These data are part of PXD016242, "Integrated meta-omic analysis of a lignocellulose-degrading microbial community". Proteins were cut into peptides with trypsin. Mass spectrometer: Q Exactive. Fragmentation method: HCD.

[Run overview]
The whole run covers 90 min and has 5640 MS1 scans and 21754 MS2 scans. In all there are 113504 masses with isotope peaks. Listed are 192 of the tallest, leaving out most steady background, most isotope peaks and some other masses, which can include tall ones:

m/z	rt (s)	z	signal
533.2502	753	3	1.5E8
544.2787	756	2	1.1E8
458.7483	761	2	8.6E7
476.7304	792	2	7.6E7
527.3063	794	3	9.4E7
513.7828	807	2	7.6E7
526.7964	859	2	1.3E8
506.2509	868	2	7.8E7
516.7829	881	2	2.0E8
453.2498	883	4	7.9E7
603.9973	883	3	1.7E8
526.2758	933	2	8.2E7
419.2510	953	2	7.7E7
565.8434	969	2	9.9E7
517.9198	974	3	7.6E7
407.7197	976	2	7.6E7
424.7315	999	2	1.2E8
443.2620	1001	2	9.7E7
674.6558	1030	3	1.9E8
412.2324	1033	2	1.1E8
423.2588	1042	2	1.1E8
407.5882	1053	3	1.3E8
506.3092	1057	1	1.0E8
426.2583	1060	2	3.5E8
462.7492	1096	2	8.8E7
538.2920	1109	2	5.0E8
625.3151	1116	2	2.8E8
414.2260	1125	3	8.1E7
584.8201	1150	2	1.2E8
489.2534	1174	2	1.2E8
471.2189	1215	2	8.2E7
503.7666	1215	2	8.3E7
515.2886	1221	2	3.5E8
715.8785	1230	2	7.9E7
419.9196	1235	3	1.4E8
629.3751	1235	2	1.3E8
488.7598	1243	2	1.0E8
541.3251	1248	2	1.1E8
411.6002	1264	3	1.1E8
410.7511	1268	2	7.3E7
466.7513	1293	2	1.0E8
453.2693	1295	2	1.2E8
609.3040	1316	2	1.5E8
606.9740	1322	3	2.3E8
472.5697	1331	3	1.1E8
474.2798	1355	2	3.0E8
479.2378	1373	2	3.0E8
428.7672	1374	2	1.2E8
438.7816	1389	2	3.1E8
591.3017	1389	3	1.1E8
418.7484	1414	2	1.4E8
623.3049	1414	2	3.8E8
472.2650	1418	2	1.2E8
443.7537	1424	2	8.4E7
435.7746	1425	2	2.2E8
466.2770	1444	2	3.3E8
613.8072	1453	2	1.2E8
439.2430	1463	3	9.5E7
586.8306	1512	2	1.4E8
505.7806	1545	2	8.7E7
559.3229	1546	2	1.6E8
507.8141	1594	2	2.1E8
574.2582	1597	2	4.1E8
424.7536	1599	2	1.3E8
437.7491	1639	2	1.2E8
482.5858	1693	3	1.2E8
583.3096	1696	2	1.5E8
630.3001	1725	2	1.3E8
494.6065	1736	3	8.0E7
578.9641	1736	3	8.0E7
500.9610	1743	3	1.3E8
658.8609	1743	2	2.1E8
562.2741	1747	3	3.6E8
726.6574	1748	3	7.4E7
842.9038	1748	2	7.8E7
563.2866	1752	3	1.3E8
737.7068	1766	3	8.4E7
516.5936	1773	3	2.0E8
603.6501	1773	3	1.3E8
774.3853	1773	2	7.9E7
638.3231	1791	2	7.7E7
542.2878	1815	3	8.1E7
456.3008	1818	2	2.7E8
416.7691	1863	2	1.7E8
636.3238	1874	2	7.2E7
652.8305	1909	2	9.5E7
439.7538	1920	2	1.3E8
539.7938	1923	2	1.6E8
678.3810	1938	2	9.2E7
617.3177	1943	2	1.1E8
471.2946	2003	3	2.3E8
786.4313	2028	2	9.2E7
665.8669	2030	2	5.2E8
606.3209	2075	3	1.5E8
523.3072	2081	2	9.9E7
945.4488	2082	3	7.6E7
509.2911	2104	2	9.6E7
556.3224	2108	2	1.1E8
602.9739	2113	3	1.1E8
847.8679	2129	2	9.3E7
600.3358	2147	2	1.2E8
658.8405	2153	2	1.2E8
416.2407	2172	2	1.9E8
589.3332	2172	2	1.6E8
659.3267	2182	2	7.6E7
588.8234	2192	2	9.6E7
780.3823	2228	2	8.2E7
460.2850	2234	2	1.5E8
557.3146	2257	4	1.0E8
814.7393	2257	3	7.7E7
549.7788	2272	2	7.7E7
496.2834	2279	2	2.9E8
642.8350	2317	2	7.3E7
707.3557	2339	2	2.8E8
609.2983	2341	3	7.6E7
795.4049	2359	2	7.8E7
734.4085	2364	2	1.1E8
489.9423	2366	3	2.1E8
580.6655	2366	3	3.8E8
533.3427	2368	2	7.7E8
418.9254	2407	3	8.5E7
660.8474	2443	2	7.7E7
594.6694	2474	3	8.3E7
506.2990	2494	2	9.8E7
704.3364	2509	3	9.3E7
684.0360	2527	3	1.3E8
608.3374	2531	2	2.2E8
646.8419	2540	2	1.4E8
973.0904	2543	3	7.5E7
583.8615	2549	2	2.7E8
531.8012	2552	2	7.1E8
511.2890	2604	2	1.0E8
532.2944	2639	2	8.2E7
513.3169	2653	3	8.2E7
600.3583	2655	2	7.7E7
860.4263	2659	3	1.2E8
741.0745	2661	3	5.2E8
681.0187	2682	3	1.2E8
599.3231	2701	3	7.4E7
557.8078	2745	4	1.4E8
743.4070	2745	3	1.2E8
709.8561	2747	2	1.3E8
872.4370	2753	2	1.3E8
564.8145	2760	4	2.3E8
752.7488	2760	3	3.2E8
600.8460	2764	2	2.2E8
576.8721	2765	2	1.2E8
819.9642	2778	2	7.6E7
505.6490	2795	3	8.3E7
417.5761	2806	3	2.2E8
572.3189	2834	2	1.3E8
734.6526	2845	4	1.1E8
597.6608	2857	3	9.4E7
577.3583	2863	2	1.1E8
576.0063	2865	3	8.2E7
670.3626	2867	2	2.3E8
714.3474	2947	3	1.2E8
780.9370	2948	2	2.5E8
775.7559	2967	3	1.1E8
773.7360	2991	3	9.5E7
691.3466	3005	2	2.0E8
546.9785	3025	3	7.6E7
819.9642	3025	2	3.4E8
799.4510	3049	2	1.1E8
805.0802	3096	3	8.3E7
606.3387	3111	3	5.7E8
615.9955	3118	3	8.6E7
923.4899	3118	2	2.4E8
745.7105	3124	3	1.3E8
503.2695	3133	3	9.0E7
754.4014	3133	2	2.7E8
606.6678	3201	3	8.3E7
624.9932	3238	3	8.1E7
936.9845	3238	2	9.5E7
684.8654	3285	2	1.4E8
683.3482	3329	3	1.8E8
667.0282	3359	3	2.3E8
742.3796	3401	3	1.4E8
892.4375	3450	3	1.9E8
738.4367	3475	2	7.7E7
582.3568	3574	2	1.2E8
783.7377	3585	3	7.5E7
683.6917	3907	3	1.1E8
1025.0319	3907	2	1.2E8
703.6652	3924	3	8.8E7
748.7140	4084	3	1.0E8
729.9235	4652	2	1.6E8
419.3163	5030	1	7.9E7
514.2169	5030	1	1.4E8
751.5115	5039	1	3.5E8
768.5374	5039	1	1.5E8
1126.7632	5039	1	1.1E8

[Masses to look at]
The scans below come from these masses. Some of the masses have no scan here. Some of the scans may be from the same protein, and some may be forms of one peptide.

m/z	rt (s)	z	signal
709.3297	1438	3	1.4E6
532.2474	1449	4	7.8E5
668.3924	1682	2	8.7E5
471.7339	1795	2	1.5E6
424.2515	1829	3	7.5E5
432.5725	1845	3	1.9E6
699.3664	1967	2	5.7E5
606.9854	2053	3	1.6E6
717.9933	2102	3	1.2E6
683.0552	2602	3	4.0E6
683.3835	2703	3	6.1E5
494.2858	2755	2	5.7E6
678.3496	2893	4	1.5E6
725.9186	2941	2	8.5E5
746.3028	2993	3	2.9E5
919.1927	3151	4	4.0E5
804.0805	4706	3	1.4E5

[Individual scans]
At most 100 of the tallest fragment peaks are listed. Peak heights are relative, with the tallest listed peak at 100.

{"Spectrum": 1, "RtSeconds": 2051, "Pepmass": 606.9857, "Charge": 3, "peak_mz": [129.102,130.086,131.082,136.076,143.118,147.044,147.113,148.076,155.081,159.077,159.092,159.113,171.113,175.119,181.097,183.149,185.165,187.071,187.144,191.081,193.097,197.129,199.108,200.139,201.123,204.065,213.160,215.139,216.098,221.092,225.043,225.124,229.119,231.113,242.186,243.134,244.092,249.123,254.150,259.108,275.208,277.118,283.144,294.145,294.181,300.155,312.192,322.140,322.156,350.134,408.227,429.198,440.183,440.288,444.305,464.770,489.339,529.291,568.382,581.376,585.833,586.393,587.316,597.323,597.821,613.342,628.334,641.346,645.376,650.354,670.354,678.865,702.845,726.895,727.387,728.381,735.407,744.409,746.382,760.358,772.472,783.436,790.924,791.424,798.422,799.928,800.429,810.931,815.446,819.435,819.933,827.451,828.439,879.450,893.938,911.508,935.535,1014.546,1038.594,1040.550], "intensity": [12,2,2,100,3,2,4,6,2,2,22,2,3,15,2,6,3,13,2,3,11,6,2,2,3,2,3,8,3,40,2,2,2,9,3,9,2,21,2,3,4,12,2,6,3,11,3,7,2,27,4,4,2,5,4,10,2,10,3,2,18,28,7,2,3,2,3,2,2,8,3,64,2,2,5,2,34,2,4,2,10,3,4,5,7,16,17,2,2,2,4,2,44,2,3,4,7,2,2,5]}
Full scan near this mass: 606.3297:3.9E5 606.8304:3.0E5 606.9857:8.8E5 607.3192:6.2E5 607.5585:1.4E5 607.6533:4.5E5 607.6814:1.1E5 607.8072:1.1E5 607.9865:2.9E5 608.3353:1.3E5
Best match: YGELGEIELANGEIRR (99%)
Source protein: V-type ATP synthase beta chain (atpB, A3DHP1, Acetivibrio thermocellus)
Fragment assignments: immonium Y at 136.076; int(LG-CO) at 143.118; int(GE-CO) at 159.077; int(LG) at 171.113; y1+ at 175.119; int(GE) at 187.071; a2+ at 193.097; int(EL-CO) at 215.139; b2+ at 221.092; int(EL-H2O) at 225.124; int(EL) at 243.134; int(GEL) at 300.155; a3+ at 322.140; b3+ at 350.134; y7++ at 408.227; int(ELGE) at 429.198; y3+ at 444.305; y8++ at 464.770; y9++ at 529.291; y10++ at 585.833; y5-NH3+ at 613.342; y11-H2O++ at 641.346; y11++ at 650.354; y12-NH3++ at 670.354; y12++ at 678.865; y13-NH3++ at 726.895; y6-NH3+ at 727.387; y13++ at 735.407; y6+ at 744.409; y14-H2O++ at 790.924; y14-H2O++ M+1 at 791.424; y7-NH3+ at 798.422; y14++ at 799.928; y14++ M+1 at 800.429; y7+ at 815.446; y15-H2O++ at 819.435; y15-NH3++ at 819.933; y15++ at 828.439; y8-NH3+ at 911.508; y9-NH3+ at 1040.550

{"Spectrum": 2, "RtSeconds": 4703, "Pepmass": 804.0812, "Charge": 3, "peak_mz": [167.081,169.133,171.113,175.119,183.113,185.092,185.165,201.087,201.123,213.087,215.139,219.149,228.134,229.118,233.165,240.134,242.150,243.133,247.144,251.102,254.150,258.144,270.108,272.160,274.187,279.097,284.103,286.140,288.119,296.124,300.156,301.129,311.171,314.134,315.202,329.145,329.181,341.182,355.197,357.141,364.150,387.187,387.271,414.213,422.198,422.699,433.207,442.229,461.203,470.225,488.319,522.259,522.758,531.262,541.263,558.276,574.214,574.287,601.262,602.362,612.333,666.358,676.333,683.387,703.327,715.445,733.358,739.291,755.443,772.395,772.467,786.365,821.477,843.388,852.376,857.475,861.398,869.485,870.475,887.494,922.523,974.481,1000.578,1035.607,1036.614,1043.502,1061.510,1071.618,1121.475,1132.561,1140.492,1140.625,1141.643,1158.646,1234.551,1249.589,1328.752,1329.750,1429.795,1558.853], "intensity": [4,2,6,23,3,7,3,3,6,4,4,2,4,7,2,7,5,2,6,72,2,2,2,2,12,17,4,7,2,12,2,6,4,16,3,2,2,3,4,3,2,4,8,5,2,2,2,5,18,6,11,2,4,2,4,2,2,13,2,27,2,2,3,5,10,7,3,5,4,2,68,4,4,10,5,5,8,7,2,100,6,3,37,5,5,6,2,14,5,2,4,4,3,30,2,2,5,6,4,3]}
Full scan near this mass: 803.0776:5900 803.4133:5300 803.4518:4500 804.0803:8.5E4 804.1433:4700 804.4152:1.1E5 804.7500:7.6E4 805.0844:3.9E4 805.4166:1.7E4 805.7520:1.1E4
Best match: N[+0.9840]YPSEFIQ[+0.9840]TGISAIDGLNTLVR (65%) or N[+0.9840]YPSEFIQTGISAIDGLNTLVR selected as M+1 (30%)
Source protein: V-type ATP synthase beta chain (atpB, A3DHP1, Acetivibrio thermocellus)
Fragment assignments for the leading candidate: int(PS-H2O) at 167.081; int(GI) at 171.113; y1+ at 175.119; int(IS-H2O) at 183.113; int(PS) at 185.092; int(IS) at 201.123; int(TL) at 215.139; int(LN) at 228.134; int(ID) at 229.118; int(GIS-H2O) at 240.134; int(IQ[+0.9840]) at 243.133; a2+ at 251.102; int(TGI-H2O) at 254.150; int(GIS) at 258.144; int(Q[+0.9840]TG-H2O) at 270.108; int(TGI) at 272.160; y2+ at 274.187; b2+ at 279.097; int(IDG) at 286.140; int(Q[+0.9840]TG) at 288.119; int(PSE-H2O) at 296.124; int(AID) at 300.156; int(LNT-H2O) at 311.171; int(PSE) at 314.134; int(LNT) at 329.181; int(SEF) at 364.150; int(SAID) at 387.187; y3+ at 387.271; int(PSEF) at 461.203; y4+ at 488.319; b5-H2O+ at 574.214; int(PSEFI) at 574.287; y5+ at 602.362; int(PSEFIQ[+0.9840]) at 703.327; y6+ at 715.445; b6+ at 739.291; y7-NH3+ at 755.443; y7+ at 772.467; b7+ at 852.376; y8-H2O+ at 869.485; y8-NH3+ at 870.475; y8+ at 887.494; y9+ at 1000.578; y10+ at 1071.618; b10-H2O+ at 1121.475; y11+ at 1158.646; b11-H2O+ at 1234.551; y13+ at 1328.752; y13+ M+1 at 1329.750; y14+ at 1429.795; y15+ at 1558.853

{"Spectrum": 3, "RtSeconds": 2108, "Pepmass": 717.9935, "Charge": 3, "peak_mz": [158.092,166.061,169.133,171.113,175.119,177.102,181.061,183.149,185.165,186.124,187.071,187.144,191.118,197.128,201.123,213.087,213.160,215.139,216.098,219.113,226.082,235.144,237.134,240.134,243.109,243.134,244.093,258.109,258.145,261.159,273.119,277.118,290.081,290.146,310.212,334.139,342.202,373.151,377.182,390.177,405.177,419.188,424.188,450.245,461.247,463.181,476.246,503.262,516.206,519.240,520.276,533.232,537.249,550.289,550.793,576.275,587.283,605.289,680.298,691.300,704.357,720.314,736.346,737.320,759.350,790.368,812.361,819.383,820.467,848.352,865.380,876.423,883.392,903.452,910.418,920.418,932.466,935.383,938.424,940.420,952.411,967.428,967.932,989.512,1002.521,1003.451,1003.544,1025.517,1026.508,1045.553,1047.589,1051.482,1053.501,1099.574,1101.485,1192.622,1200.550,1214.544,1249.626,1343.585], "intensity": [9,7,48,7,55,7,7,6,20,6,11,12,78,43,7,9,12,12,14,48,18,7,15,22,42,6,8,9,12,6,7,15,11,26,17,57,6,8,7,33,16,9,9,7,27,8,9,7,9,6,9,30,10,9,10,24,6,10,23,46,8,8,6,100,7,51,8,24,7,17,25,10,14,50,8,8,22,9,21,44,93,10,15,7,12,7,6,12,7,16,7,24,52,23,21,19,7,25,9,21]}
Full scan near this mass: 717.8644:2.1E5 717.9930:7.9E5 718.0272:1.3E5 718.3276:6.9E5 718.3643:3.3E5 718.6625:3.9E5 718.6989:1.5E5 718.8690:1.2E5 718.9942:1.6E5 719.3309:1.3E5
Best match: FADAFEKEYVSQGFNEDR (99%)
Source protein: V-type ATP synthase beta chain (atpB, A3DHP1, Acetivibrio thermocellus)
Fragment assignments: y1-NH3+ at 158.092; y1+ at 175.119; int(AD) at 187.071; a2+ at 191.118; int(SQ) at 216.098; b2+ at 219.113; int(NE-H2O) at 226.082; int(EK-H2O) at 240.134; int(NE) at 244.093; int(ADA) at 258.109; int(EK) at 258.145; y2-NH3+ at 273.119; int(FE) at 277.118; y2+ at 290.146; b3+ at 334.139; a4+ at 377.182; b4+ at 405.177; y3+ at 419.188; y7-H2O++ at 424.188; int(DAFE) at 463.181; y4-NH3+ at 516.206; int(KEYV) at 520.276; y4+ at 533.232; y5+ at 680.298; y12++ at 736.346; y6+ at 737.320; y7-NH3+ at 848.352; y7+ at 865.380; b8-H2O+ at 920.418; y8-NH3+ at 935.383; b8+ at 938.424; y8+ at 952.411; y16++ at 967.428; y16++ M+1 at 967.932; y9+ at 1051.482; b9+ at 1101.485; b10+ at 1200.550; y10+ at 1214.544; y11+ at 1343.585

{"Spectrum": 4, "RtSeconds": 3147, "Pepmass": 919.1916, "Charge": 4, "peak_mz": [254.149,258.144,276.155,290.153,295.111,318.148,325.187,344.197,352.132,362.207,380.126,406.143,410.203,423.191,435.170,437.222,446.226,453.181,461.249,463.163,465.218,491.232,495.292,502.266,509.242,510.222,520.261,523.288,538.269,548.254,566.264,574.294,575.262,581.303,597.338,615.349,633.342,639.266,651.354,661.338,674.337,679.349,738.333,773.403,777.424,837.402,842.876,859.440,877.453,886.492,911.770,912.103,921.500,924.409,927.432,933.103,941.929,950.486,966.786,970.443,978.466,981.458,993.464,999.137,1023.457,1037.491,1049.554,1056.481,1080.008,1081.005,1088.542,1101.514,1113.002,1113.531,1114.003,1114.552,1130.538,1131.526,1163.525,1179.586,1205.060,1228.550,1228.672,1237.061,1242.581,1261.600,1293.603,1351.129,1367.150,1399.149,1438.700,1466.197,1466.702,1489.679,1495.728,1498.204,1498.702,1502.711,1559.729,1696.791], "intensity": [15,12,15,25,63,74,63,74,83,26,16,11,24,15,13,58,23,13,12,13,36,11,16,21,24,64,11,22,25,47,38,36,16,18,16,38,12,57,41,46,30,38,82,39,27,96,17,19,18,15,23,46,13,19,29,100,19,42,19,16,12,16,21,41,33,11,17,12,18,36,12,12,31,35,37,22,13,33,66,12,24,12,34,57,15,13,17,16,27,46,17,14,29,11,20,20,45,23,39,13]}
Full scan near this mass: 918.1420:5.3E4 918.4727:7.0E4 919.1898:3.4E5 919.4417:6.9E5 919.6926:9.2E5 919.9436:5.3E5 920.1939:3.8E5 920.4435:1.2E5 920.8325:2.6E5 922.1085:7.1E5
Best match: LTFM[+15.9949]GLPTPNLFTGGHNYHGPYEYIVVESM[+15.9949]EK (99%)
Source protein: Peptidase T (pepT, B5Y9V8, Coprothermobacter proteolyticus)
Fragment assignments: y2-H2O+ at 258.144; y2+ at 276.155; int(FM[+15.9949]) at 295.111; int(M[+15.9949]GL) at 318.148; int(PNL) at 325.187; b3-H2O+ at 344.197; int(FM[+15.9949]G) at 352.132; b3+ at 362.207; y7-H2O++ at 410.203; y3+ at 423.191; y4-CH4SO+ at 446.226; int(TFM[+15.9949]G) at 453.181; int(FM[+15.9949]GL) at 465.218; b4-H2O+ at 491.232; b5-CH4SO+ at 502.266; b4+ at 509.242; y4+ at 510.222; int(PTPNL) at 523.288; a5+ at 538.269; b5-H2O+ at 548.254; b5+ at 566.264; b6-CH4SO+ at 615.349; y5+ at 639.266; a6+ at 651.354; b6-H2O+ at 661.338; y6-CH4SO+ at 674.337; b6+ at 679.349; y6+ at 738.333; y7-CH4SO+ at 773.403; y7+ at 837.402; b8-H2O+ at 859.440; b8+ at 877.453; y8-CH4SO+ at 886.492; y24+++ at 933.103; y8+ at 950.486; y25+++ at 966.786; y26+++ at 999.137; y9-CH4SO+ at 1049.554; y19-CH4SO++ at 1081.005; b10+ at 1088.542; y19++ at 1113.002; y20-CH4SO++ at 1131.526; y20++ at 1163.525; y21-CH4SO++ at 1205.060; y21-NH3++ at 1228.550; y21++ at 1237.061; y10+ at 1242.581; y22-CH4SO++ at 1261.600; y22++ at 1293.603; y24-CH4SO++ at 1367.150; y24++ at 1399.149; y26-CH4SO++ at 1466.197; y26-CH4SO++ M+1 at 1466.702; y26-NH3++ at 1489.679; y13-CH4SO+ at 1495.728; y26++ at 1498.204; y26++ M+1 at 1498.702; y12+ at 1502.711; y13+ at 1559.729; y14+ at 1696.791

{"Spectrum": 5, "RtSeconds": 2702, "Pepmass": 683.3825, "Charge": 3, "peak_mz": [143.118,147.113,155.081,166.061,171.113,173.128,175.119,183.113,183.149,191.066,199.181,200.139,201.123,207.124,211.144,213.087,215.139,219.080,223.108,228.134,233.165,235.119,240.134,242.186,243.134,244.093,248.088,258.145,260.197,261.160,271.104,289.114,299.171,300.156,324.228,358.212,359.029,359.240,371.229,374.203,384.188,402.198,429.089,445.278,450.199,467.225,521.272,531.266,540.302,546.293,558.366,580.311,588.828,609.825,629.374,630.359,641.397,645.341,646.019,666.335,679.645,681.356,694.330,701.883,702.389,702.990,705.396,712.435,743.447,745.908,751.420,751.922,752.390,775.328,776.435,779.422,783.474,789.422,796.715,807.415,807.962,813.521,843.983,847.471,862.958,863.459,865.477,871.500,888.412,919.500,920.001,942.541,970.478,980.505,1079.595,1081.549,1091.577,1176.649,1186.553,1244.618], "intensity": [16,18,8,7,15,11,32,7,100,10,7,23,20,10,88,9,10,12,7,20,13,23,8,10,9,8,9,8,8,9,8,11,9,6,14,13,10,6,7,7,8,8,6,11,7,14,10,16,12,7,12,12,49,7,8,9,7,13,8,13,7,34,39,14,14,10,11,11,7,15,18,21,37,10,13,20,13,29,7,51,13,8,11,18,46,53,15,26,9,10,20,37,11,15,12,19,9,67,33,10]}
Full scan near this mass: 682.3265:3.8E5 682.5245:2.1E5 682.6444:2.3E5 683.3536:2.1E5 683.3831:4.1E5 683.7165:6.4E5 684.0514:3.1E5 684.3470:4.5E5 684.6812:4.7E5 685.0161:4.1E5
Best match: LPIFSGSGLPHAQLAAQ[+0.9840]IAR (85%) or LPIFSGSGLPHAQ[+0.9840]LAAQIAR (10%)
Source protein: V-type ATP synthase beta chain (atpB, A3DHP1, Acetivibrio thermocellus)
Fragment assignments for the leading candidate: y1+ at 175.119; a2+ at 183.149; b2+ at 211.144; int(SGL-H2O) at 240.134; int(SGL) at 258.145; int(SGSG) at 289.114; b3+ at 324.228; int(PIF) at 358.212; y3+ at 359.240; y10++ at 540.302; y11++ at 588.828; y6+ at 630.359; b7+ at 702.389; y7+ at 743.447; y15++ at 745.908; y16++ at 789.422; y17++ at 862.958; y17++ M+1 at 863.459; y8+ at 871.500; y18++ at 919.500; y18++ M+1 at 920.001; y9+ at 942.541; y10+ at 1079.595; y11+ at 1176.649

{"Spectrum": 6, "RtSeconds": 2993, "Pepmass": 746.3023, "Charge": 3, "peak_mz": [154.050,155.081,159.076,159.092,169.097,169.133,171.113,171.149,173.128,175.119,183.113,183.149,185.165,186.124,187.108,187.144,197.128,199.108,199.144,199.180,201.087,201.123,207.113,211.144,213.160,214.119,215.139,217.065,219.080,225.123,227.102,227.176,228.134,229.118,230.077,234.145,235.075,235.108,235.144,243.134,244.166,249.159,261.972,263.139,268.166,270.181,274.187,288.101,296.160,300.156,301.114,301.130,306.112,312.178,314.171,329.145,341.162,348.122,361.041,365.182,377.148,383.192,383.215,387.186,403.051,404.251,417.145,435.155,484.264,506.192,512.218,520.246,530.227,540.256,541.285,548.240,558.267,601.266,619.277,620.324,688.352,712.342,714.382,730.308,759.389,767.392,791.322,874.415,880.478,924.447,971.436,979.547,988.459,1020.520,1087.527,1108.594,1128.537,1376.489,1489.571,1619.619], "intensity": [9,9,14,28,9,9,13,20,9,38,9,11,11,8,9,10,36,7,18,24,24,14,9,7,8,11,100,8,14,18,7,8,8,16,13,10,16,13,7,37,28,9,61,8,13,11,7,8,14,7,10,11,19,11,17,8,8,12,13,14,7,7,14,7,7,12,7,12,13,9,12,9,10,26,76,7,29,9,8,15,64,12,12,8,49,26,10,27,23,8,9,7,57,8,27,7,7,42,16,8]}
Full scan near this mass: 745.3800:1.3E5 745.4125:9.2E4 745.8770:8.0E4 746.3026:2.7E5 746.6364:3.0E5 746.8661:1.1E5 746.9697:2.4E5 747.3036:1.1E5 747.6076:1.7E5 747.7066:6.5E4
Best match: unidentified

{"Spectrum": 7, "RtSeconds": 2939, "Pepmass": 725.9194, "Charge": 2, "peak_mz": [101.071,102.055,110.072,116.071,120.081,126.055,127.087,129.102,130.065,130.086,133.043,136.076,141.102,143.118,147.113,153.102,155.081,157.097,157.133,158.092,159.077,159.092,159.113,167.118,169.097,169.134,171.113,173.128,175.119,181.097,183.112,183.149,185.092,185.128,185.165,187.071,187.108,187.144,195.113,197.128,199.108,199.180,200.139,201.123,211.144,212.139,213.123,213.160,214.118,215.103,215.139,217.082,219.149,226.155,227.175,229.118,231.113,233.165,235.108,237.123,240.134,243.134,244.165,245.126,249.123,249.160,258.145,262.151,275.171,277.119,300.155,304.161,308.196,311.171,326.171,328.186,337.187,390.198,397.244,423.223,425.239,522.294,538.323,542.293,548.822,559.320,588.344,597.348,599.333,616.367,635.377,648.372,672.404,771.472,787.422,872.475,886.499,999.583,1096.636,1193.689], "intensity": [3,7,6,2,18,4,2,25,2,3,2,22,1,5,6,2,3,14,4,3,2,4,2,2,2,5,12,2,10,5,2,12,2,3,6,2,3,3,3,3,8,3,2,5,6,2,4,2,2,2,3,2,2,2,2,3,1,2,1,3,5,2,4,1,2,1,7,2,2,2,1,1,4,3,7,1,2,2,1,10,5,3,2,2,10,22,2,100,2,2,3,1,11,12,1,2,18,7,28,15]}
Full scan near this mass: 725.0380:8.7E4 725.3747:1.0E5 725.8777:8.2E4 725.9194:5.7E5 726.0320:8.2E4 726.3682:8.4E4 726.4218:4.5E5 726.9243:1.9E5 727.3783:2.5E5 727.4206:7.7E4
Best match: GVTPPIDVLPSLSR (99%)
Source protein: V-type ATP synthase beta chain (atpB, A3DHP1, Acetivibrio thermocellus)
Fragment assignments: a2+ at 129.102; b2+ at 157.097; y1-NH3+ at 158.092; int(PP-CO) at 167.118; int(TP-CO) at 171.113; int(VT-CO) at 173.128; y1+ at 175.119; int(TP-H2O) at 181.097; int(VT-H2O) at 183.112; int(PI-CO) at 183.149; int(PS) at 185.092; int(VL-CO) at 185.165; int(DV-CO) at 187.108; int(PP) at 195.113; int(TP) at 199.108; int(VT) at 201.123; int(PI) at 211.144; int(VL) at 213.160; int(DV) at 215.103; int(ID) at 229.118; b3-H2O+ at 240.134; y2-NH3+ at 245.126; b3+ at 258.145; y2+ at 262.151; int(PPI) at 308.196; int(PID) at 326.171; int(IDV) at 328.186; b4-H2O+ at 337.187; int(VLPS) at 397.244; int(PPID) at 423.223; int(PIDV) at 425.239; int(PPIDV) at 522.294; int(PIDVL) at 538.323; y5-NH3+ at 542.293; y10++ at 548.822; y5+ at 559.320; y11-H2O++ at 588.344; y11++ at 597.348; int(PPIDVL) at 635.377; y6+ at 672.404; y7+ at 771.472; y8+ at 886.499; y9+ at 999.583; y10+ at 1096.636; y11+ at 1193.689

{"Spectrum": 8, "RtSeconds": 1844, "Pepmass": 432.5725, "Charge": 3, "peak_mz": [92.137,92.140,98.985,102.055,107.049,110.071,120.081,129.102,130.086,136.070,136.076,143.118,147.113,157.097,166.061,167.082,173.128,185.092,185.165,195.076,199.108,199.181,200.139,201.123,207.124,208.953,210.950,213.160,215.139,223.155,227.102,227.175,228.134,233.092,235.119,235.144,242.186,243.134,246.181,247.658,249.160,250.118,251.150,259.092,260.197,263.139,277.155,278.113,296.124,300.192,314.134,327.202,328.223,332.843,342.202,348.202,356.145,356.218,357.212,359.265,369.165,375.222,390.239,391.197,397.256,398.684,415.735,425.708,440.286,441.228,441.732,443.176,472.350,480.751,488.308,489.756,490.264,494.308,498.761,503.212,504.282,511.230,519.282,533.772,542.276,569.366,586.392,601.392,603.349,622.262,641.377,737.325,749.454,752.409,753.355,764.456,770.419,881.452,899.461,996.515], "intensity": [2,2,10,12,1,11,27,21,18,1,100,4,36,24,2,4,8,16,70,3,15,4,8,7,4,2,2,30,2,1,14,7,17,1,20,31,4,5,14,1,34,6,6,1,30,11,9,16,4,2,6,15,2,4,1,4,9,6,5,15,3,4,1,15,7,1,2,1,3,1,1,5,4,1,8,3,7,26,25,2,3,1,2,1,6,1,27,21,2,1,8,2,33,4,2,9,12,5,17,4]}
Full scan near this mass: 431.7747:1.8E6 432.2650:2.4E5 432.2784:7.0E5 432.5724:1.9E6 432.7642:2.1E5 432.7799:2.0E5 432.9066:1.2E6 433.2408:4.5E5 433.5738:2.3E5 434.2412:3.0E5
Best match: VLSPEEFPHLK (99%)
Source protein: Peptidase T (pepT, B5Y9V8, Coprothermobacter proteolyticus)
Fragment assignments: immonium E at 102.055; immonium H at 110.071; immonium F at 120.081; y1-H2O+ at 129.102; y1-NH3+ at 130.086; y1+ at 147.113; a2+ at 185.165; b2+ at 213.160; y2-H2O+ at 242.186; y4++ at 247.658; y2+ at 260.197; int(SPE-H2O) at 296.124; b3+ at 300.192; int(SPE) at 314.134; y8+++ at 332.843; int(PHL) at 348.202; int(PEE) at 356.145; y3+ at 397.256; y7-H2O++ at 441.228; int(SPEE) at 443.176; y8-H2O++ at 489.756; y4+ at 494.308; y8++ at 498.761; int(PEEF) at 503.212; int(EFPH) at 511.230; y9++ at 542.276; y5+ at 641.377; int(PEEFPH) at 737.325; y6-H2O+ at 752.409; y6+ at 770.419; y8+ at 996.515

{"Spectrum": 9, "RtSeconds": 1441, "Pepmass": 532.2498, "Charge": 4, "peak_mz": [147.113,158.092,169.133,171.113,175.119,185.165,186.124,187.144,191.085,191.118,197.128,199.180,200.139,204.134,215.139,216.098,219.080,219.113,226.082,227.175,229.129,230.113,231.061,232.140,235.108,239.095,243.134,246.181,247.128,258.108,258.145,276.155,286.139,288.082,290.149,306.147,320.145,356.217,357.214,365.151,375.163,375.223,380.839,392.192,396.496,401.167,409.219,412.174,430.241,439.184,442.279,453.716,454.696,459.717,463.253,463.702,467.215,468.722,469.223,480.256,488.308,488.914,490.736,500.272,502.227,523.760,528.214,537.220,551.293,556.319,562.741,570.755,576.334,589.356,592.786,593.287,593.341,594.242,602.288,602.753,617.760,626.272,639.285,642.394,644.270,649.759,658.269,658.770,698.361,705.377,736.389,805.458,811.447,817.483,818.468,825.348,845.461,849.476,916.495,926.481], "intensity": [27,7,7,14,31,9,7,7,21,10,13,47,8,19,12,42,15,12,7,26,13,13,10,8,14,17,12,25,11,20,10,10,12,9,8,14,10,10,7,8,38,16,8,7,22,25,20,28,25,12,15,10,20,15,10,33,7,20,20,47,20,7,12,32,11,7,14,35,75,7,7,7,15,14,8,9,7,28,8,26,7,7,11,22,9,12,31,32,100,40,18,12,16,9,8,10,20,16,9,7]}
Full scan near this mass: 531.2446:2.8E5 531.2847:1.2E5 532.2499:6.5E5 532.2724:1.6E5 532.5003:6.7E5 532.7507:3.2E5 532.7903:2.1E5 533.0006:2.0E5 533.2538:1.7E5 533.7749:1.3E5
Best match: TREDHADTM[+15.9949]NQLFAAYAR (99%)
Source protein: V-type ATP synthase beta chain (atpB, A3DHP1, Acetivibrio thermocellus)
Fragment assignments: y1-NH3+ at 158.092; y1+ at 175.119; y2-NH3+ at 229.129; int(FAA) at 290.149; int(AAY) at 306.147; b5++ at 320.145; y3-NH3+ at 392.192; b10+++ at 396.496; y3+ at 409.219; b11+++ at 439.184; b8-H2O++ at 454.696; b8++ at 463.702; y4+ at 480.256; b4+ at 502.227; b9-H2O++ at 528.214; b9++ at 537.220; y5+ at 551.293; b10++ at 594.242; b5+ at 639.285; b11-NH3++ at 649.759; b11++ at 658.269; b11++ M+1 at 658.770; y6+ at 698.361; y7+ at 811.447; b7+ at 825.348

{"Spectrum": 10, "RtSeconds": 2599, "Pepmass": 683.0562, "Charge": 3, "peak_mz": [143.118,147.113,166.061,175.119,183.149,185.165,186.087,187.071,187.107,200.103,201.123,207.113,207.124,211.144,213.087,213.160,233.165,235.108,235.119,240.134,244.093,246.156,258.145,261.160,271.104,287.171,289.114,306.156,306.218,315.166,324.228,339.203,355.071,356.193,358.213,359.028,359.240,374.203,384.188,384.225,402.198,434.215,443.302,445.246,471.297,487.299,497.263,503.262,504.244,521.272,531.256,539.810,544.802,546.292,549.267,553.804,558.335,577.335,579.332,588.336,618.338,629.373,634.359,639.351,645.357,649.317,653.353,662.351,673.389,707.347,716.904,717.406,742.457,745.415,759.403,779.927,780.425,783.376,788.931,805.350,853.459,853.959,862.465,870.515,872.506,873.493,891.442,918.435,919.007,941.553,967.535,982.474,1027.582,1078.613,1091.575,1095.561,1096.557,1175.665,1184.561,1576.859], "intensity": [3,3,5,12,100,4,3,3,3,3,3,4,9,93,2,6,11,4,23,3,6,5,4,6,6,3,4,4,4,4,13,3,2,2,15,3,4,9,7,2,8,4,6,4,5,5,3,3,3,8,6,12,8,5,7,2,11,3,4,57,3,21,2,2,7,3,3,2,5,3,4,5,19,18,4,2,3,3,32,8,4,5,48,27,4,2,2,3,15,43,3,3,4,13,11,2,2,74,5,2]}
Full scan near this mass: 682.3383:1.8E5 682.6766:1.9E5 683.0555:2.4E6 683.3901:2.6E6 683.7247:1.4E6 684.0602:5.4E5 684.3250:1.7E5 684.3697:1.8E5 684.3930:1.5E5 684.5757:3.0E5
Compared with scan 5, this peptide measures about 0.98 Da lighter. The peaks in common include that scan's b2+, b3+, y1+ and y3+. Shifted by that mass: scan 5's y6+ to 629.373, y7+ to 742.457, y8+ to 870.515, y9+ to 941.553, y10+ to 1078.613.
Best match: LPIFSGSGLPHAQLAAQIAR (99%)
Source protein: V-type ATP synthase beta chain (atpB, A3DHP1, Acetivibrio thermocellus)
Fragment assignments: y1+ at 175.119; a2+ at 183.149; int(AQ) at 200.103; int(FS-CO) at 207.113; int(PH-CO) at 207.124; b2+ at 211.144; int(IF-CO) at 233.165; int(FS) at 235.108; int(PH) at 235.119; int(SGL-H2O) at 240.134; y2+ at 246.156; int(SGL) at 258.145; int(IF) at 261.160; int(SGSG) at 289.114; int(PHA) at 306.156; b3-H2O+ at 306.218; int(GSGL) at 315.166; b3+ at 324.228; int(PIF) at 358.213; y3+ at 359.240; int(AQLA) at 384.225; int(PHAQ) at 434.215; a4+ at 443.302; int(PIFS) at 445.246; b4+ at 471.297; y4+ at 487.299; y10++ at 539.810; b11-H2O++ at 544.802; b11++ at 553.804; y11++ at 588.336; int(PHAQLA) at 618.338; y6+ at 629.373; y19+++ at 645.357; b13++ at 653.353; y13++ at 673.389; y14++ at 716.904; y14++ M+1 at 717.406; y7+ at 742.457; b15++ at 745.415; b8+ at 759.403; y16-H2O++ at 779.927; y16-NH3++ at 780.425; y16++ at 788.931; y17-H2O++ at 853.459; y17-NH3++ at 853.959; y17++ at 862.465; y8+ at 870.515; y18++ at 919.007; y9+ at 941.553; y19++ at 967.535; y10+ at 1078.613; y11+ at 1175.665; y16+ at 1576.859

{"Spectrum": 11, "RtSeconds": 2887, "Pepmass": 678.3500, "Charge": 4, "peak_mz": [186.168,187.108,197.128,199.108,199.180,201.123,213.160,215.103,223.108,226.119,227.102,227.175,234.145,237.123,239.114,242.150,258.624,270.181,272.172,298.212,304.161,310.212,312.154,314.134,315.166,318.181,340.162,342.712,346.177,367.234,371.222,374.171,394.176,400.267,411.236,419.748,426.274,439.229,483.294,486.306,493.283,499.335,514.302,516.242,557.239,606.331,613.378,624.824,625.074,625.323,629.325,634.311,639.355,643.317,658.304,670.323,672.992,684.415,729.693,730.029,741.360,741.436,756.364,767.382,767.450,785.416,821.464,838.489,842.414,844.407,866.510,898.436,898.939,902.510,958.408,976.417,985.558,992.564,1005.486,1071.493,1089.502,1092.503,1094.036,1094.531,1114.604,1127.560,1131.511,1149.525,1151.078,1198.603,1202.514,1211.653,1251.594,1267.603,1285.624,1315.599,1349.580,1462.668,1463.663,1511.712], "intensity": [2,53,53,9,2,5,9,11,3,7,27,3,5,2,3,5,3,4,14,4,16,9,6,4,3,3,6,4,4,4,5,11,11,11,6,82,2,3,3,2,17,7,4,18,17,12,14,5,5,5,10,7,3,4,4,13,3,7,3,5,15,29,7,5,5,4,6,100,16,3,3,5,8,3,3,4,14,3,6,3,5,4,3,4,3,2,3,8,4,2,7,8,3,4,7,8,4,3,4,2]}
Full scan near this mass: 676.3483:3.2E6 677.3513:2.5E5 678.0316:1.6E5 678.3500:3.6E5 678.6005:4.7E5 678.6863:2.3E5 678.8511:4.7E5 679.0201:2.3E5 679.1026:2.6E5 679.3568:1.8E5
Best match: DVPVIGFLAHM[+15.9949]DTSPEFPGANVKPR (99%)
Source protein: Peptidase T (pepT, B5Y9V8, Coprothermobacter proteolyticus)
Fragment assignments: a2+ at 187.108; int(VP) at 197.128; int(PE-CO) at 199.108; int(VI) at 213.160; b2+ at 215.103; int(PGA) at 226.119; int(PE) at 227.102; int(VIG) at 270.181; y2+ at 272.172; int(PVI) at 310.212; b3+ at 312.154; int(SPE) at 314.134; int(IGF) at 318.181; int(PGAN) at 340.162; y6++ at 342.712; int(PVIG) at 367.234; y7++ at 371.222; int(PEF) at 374.171; y3+ at 400.267; y8-NH3++ at 411.236; y8++ at 419.748; int(PGANV) at 439.229; y9++ at 493.283; y4+ at 499.335; int(PVIGF) at 514.302; y11++ at 606.331; y5+ at 613.378; y23++++ at 624.824; y23++++ M+1 at 625.074; y23++++ M+2 at 625.323; y6+ at 684.415; y20+++ at 729.693; y20+++ M+1 at 730.029; b14-H2O++ at 741.360; y7+ at 741.436; y21+++ at 767.382; y8-NH3+ at 821.464; y8+ at 838.489; y9+ at 985.558; y20++ at 1094.036; y20++ M+1 at 1094.531; y10+ at 1114.604; y11+ at 1211.653

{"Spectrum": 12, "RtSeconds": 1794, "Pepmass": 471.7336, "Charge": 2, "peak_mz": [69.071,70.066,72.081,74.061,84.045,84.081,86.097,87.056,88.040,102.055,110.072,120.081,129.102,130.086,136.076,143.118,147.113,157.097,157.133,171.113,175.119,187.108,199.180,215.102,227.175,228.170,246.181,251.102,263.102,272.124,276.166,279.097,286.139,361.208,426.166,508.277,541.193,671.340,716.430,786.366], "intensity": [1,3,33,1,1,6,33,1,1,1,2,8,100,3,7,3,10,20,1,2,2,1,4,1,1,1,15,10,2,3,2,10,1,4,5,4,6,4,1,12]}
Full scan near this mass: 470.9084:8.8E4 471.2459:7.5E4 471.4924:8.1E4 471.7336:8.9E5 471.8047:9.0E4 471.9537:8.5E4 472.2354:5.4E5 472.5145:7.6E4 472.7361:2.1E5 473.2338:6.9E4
Best match: GVDYFDVK (99%)
Source protein: Peptidase T (pepT, B5Y9V8, Coprothermobacter proteolyticus)
Fragment assignments: immonium V at 72.081; immonium K-NH3 at 84.081; immonium D at 88.040; immonium F at 120.081; a2+ at 129.102; y1-NH3+ at 130.086; immonium Y at 136.076; y1+ at 147.113; b2+ at 157.097; int(VD-CO) at 187.108; int(VD) at 215.102; y2-H2O+ at 228.170; y2+ at 246.181; int(DY-CO) at 251.102; int(FD) at 263.102; b3+ at 272.124; int(DY) at 279.097; y3+ at 361.208; int(DYF) at 426.166; y4+ at 508.277; int(DYFD) at 541.193; y5+ at 671.340; y6+ at 786.366

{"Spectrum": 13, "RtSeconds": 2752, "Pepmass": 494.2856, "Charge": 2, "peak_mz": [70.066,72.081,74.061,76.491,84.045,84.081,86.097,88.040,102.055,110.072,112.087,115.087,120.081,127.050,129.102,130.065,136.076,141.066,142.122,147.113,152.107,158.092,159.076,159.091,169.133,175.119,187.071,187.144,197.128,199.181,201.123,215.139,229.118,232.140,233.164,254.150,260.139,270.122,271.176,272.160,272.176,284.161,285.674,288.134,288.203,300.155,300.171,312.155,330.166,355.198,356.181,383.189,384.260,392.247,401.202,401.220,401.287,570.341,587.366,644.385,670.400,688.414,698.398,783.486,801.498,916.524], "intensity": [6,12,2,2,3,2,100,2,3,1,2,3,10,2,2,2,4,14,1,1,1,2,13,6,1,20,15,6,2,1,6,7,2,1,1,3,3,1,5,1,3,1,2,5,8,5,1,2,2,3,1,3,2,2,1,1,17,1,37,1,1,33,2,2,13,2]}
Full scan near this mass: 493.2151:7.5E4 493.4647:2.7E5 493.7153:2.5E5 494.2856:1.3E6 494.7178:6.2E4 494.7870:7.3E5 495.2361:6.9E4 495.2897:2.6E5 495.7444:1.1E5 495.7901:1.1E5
Best match: ADLTWIIR (99%)
Source protein: Peptidase T (pepT, B5Y9V8, Coprothermobacter proteolyticus)
Fragment assignments: immonium T at 74.061; immonium L/I at 86.097; immonium D at 88.040; immonium R-NH3 at 112.087; y1-NH3+ at 158.092; a2+ at 159.076; immonium W at 159.091; y1+ at 175.119; b2+ at 187.071; int(LT-CO) at 187.144; int(LT-H2O) at 197.128; int(DL-CO) at 201.123; int(LT) at 215.139; int(DL) at 229.118; int(TW-CO) at 260.139; int(TW-H2O) at 270.122; y2-NH3+ at 271.176; a3+ at 272.160; int(WI-CO) at 272.176; y4-NH3++ at 285.674; int(TW) at 288.134; y2+ at 288.203; b3+ at 300.155; int(WI) at 300.171; int(DLT-H2O) at 312.155; int(DLT) at 330.166; b4-H2O+ at 383.189; y3-NH3+ at 384.260; y6-H2O++ at 392.247; b4+ at 401.202; int(LTW) at 401.220; y3+ at 401.287; y4-NH3+ at 570.341; y4+ at 587.366; y5-H2O+ at 670.400; y5+ at 688.414; y6-H2O+ at 783.486; y6+ at 801.498; y7+ at 916.524

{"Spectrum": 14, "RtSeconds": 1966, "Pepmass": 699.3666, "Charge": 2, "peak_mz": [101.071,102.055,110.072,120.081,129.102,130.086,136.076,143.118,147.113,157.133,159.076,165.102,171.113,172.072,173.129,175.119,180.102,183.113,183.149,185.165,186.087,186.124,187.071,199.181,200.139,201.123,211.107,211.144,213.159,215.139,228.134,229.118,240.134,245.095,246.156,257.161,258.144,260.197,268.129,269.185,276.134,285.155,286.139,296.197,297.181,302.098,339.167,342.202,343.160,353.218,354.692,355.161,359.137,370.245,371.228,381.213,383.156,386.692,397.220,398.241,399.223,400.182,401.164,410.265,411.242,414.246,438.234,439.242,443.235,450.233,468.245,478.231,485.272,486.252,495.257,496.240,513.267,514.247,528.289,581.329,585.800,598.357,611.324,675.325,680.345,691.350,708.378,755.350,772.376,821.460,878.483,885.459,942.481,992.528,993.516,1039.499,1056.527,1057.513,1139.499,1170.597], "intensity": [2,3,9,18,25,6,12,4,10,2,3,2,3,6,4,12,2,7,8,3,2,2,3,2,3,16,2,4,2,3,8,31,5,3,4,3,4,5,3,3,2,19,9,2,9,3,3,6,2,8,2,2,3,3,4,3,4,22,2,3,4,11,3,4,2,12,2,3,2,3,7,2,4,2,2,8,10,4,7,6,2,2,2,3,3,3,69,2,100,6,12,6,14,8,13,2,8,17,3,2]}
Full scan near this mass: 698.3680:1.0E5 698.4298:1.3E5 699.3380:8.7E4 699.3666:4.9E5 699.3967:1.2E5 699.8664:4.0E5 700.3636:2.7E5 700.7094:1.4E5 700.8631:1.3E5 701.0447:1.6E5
Best match: LDINGLPM[+15.9949]NPAAR (99%)
Source protein: V-type ATP synthase beta chain (atpB, A3DHP1, Acetivibrio thermocellus)
Fragment assignments: y1+ at 175.119; a2+ at 201.123; b2-H2O+ at 211.107; b2+ at 229.118; int(PAA) at 240.134; y2+ at 246.156; int(ING) at 285.155; b3+ at 342.202; int(DIN) at 343.160; y7-CH4SO++ at 354.692; int(PM[+15.9949]N) at 359.137; y7++ at 386.692; y4-NH3+ at 397.220; int(INGL) at 398.241; int(DING) at 400.182; y4+ at 414.246; b4-H2O+ at 438.234; y8++ at 443.235; a5+ at 485.272; b5-H2O+ at 495.257; b5-NH3+ at 496.240; b5+ at 513.267; y5+ at 528.289; y6-CH4SO+ at 611.324; y6+ at 675.325; y7-CH4SO+ at 708.378; y7-NH3+ at 755.350; y7+ at 772.376; y8-CH4SO+ at 821.460; y9-CH4SO+ at 878.483; y8+ at 885.459; y9+ at 942.481; y10-CH4SO+ at 992.528; y10-NH3+ at 1039.499; y10+ at 1056.527

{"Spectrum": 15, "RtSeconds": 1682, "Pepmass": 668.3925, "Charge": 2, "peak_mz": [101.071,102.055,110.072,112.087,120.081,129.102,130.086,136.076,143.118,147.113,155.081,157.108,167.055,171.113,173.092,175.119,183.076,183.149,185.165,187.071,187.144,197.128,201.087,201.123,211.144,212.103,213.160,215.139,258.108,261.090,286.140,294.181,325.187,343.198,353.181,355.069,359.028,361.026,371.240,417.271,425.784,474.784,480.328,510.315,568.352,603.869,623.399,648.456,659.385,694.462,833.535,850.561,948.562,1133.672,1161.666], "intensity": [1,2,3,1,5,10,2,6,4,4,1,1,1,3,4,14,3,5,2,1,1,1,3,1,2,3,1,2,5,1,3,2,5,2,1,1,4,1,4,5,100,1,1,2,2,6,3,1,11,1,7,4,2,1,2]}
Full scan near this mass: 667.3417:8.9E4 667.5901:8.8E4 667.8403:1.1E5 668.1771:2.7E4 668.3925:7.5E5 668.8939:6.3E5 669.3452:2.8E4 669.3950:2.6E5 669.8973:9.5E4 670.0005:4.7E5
Best match: no reliable match

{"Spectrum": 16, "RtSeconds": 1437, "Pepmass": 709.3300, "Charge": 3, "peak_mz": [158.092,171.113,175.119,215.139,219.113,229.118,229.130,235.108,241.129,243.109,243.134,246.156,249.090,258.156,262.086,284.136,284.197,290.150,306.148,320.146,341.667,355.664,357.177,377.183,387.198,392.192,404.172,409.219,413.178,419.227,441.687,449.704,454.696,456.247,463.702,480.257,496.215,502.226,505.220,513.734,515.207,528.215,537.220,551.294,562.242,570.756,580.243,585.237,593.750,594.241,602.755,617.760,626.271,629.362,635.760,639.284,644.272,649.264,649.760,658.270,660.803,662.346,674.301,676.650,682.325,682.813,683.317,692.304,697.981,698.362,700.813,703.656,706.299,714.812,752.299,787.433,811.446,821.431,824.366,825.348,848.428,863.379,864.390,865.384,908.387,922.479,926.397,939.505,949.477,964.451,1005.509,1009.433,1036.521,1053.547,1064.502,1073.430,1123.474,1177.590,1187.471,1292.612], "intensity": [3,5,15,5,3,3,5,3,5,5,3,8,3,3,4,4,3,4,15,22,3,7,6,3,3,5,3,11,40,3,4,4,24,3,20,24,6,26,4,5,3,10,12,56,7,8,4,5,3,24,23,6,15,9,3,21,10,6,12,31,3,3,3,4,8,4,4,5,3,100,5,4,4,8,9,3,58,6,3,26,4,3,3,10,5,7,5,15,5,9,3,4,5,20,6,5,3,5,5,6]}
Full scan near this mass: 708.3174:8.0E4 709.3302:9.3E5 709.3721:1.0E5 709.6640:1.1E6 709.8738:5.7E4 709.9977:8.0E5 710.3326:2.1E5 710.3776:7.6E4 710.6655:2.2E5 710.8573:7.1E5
The same neutral mass as scan 9, at another charge and at about the same time. The peaks in common include scan 9's b10++, b11++, y1+, y3+, y4+, y5+, y6+ and y7+.
Best match: TREDHADTM[+15.9949]NQLFAAYAR (99%)
Source protein: V-type ATP synthase beta chain (atpB, A3DHP1, Acetivibrio thermocellus)
Fragment assignments: y1-NH3+ at 158.092; y1+ at 175.119; int(FA) at 219.113; y2-NH3+ at 229.130; int(AY) at 235.108; b2-NH3+ at 241.129; int(NQ) at 243.109; y2+ at 246.156; int(TM[+15.9949]) at 249.090; b2+ at 258.156; int(M[+15.9949]N) at 262.086; int(FAA) at 290.150; b5++ at 320.146; b6++ at 355.664; int(AAYA) at 377.183; b3+ at 387.198; y3-NH3+ at 392.192; b7-H2O++ at 404.172; y3+ at 409.219; b7++ at 413.178; b8-H2O++ at 454.696; b8++ at 463.702; y4+ at 480.257; b4+ at 502.226; b9-H2O++ at 528.215; b9++ at 537.220; y5+ at 551.294; b10-H2O++ at 585.237; b10++ at 594.241; b5+ at 639.284; b11-H2O++ at 649.264; b11-NH3++ at 649.760; b11++ at 658.270; b6-H2O+ at 692.304; y6+ at 698.362; p-NH3+++ at 703.656; b12-NH3++ at 706.299; b12++ at 714.812; y7+ at 811.446; b7+ at 825.348; b8-H2O+ at 908.387; y8-NH3+ at 922.479; b8+ at 926.397; y8+ at 939.505; b9-CH4SO+ at 1009.433; y9-NH3+ at 1036.521; y9+ at 1053.547; b9+ at 1073.430; b10-CH4SO+ at 1123.474; b10+ at 1187.471

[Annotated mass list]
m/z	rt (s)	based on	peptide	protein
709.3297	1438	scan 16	TREDHADTM[+15.9949]NQLFAAYAR	atpB
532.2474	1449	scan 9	TREDHADTM[+15.9949]NQLFAAYAR	atpB
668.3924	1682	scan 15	unknown	-
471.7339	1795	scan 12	GVDYFDVK	pepT
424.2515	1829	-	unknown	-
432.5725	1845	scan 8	VLSPEEFPHLK	pepT
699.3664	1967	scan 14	LDINGLPM[+15.9949]NPAAR	atpB
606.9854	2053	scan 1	YGELGEIELANGEIRR	atpB
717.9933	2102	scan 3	FADAFEKEYVSQGFNEDR	atpB
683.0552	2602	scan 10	LPIFSGSGLPHAQLAAQIAR	atpB
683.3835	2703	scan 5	LPIFSGSGLPHAQLAAQ[+0.9840]IAR (site uncertain)	atpB
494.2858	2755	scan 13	ADLTWIIR	pepT
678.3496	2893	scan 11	DVPVIGFLAHM[+15.9949]DTSPEFPGANVKPR	pepT
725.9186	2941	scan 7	GVTPPIDVLPSLSR	atpB
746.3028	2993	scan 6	unknown	-
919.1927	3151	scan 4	LTFM[+15.9949]GLPTPNLFTGGHNYHGPYEYIVVESM[+15.9949]EK	pepT
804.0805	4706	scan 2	N[+0.9840]YPSEFIQ[+0.9840]TGISAIDGLNTLVR (uncertain)	atpB

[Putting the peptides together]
- Scans 1, 2, 3, 5, 7, 9, 10, 14 and 16: 7 peptides of V-type ATP synthase beta chain (atpB, A3DHP1, Acetivibrio thermocellus). These scans cover residues 26-41, 109-143, 147-166, 337-350, 361-378 and 404-421 of its 460 residues.
- Scans 4, 8, 11, 12 and 13: 5 peptides of Peptidase T (pepT, B5Y9V8, Coprothermobacter proteolyticus). These scans cover residues 71-95, 113-123, 181-188, 276-283 and 363-394 of its 410 residues.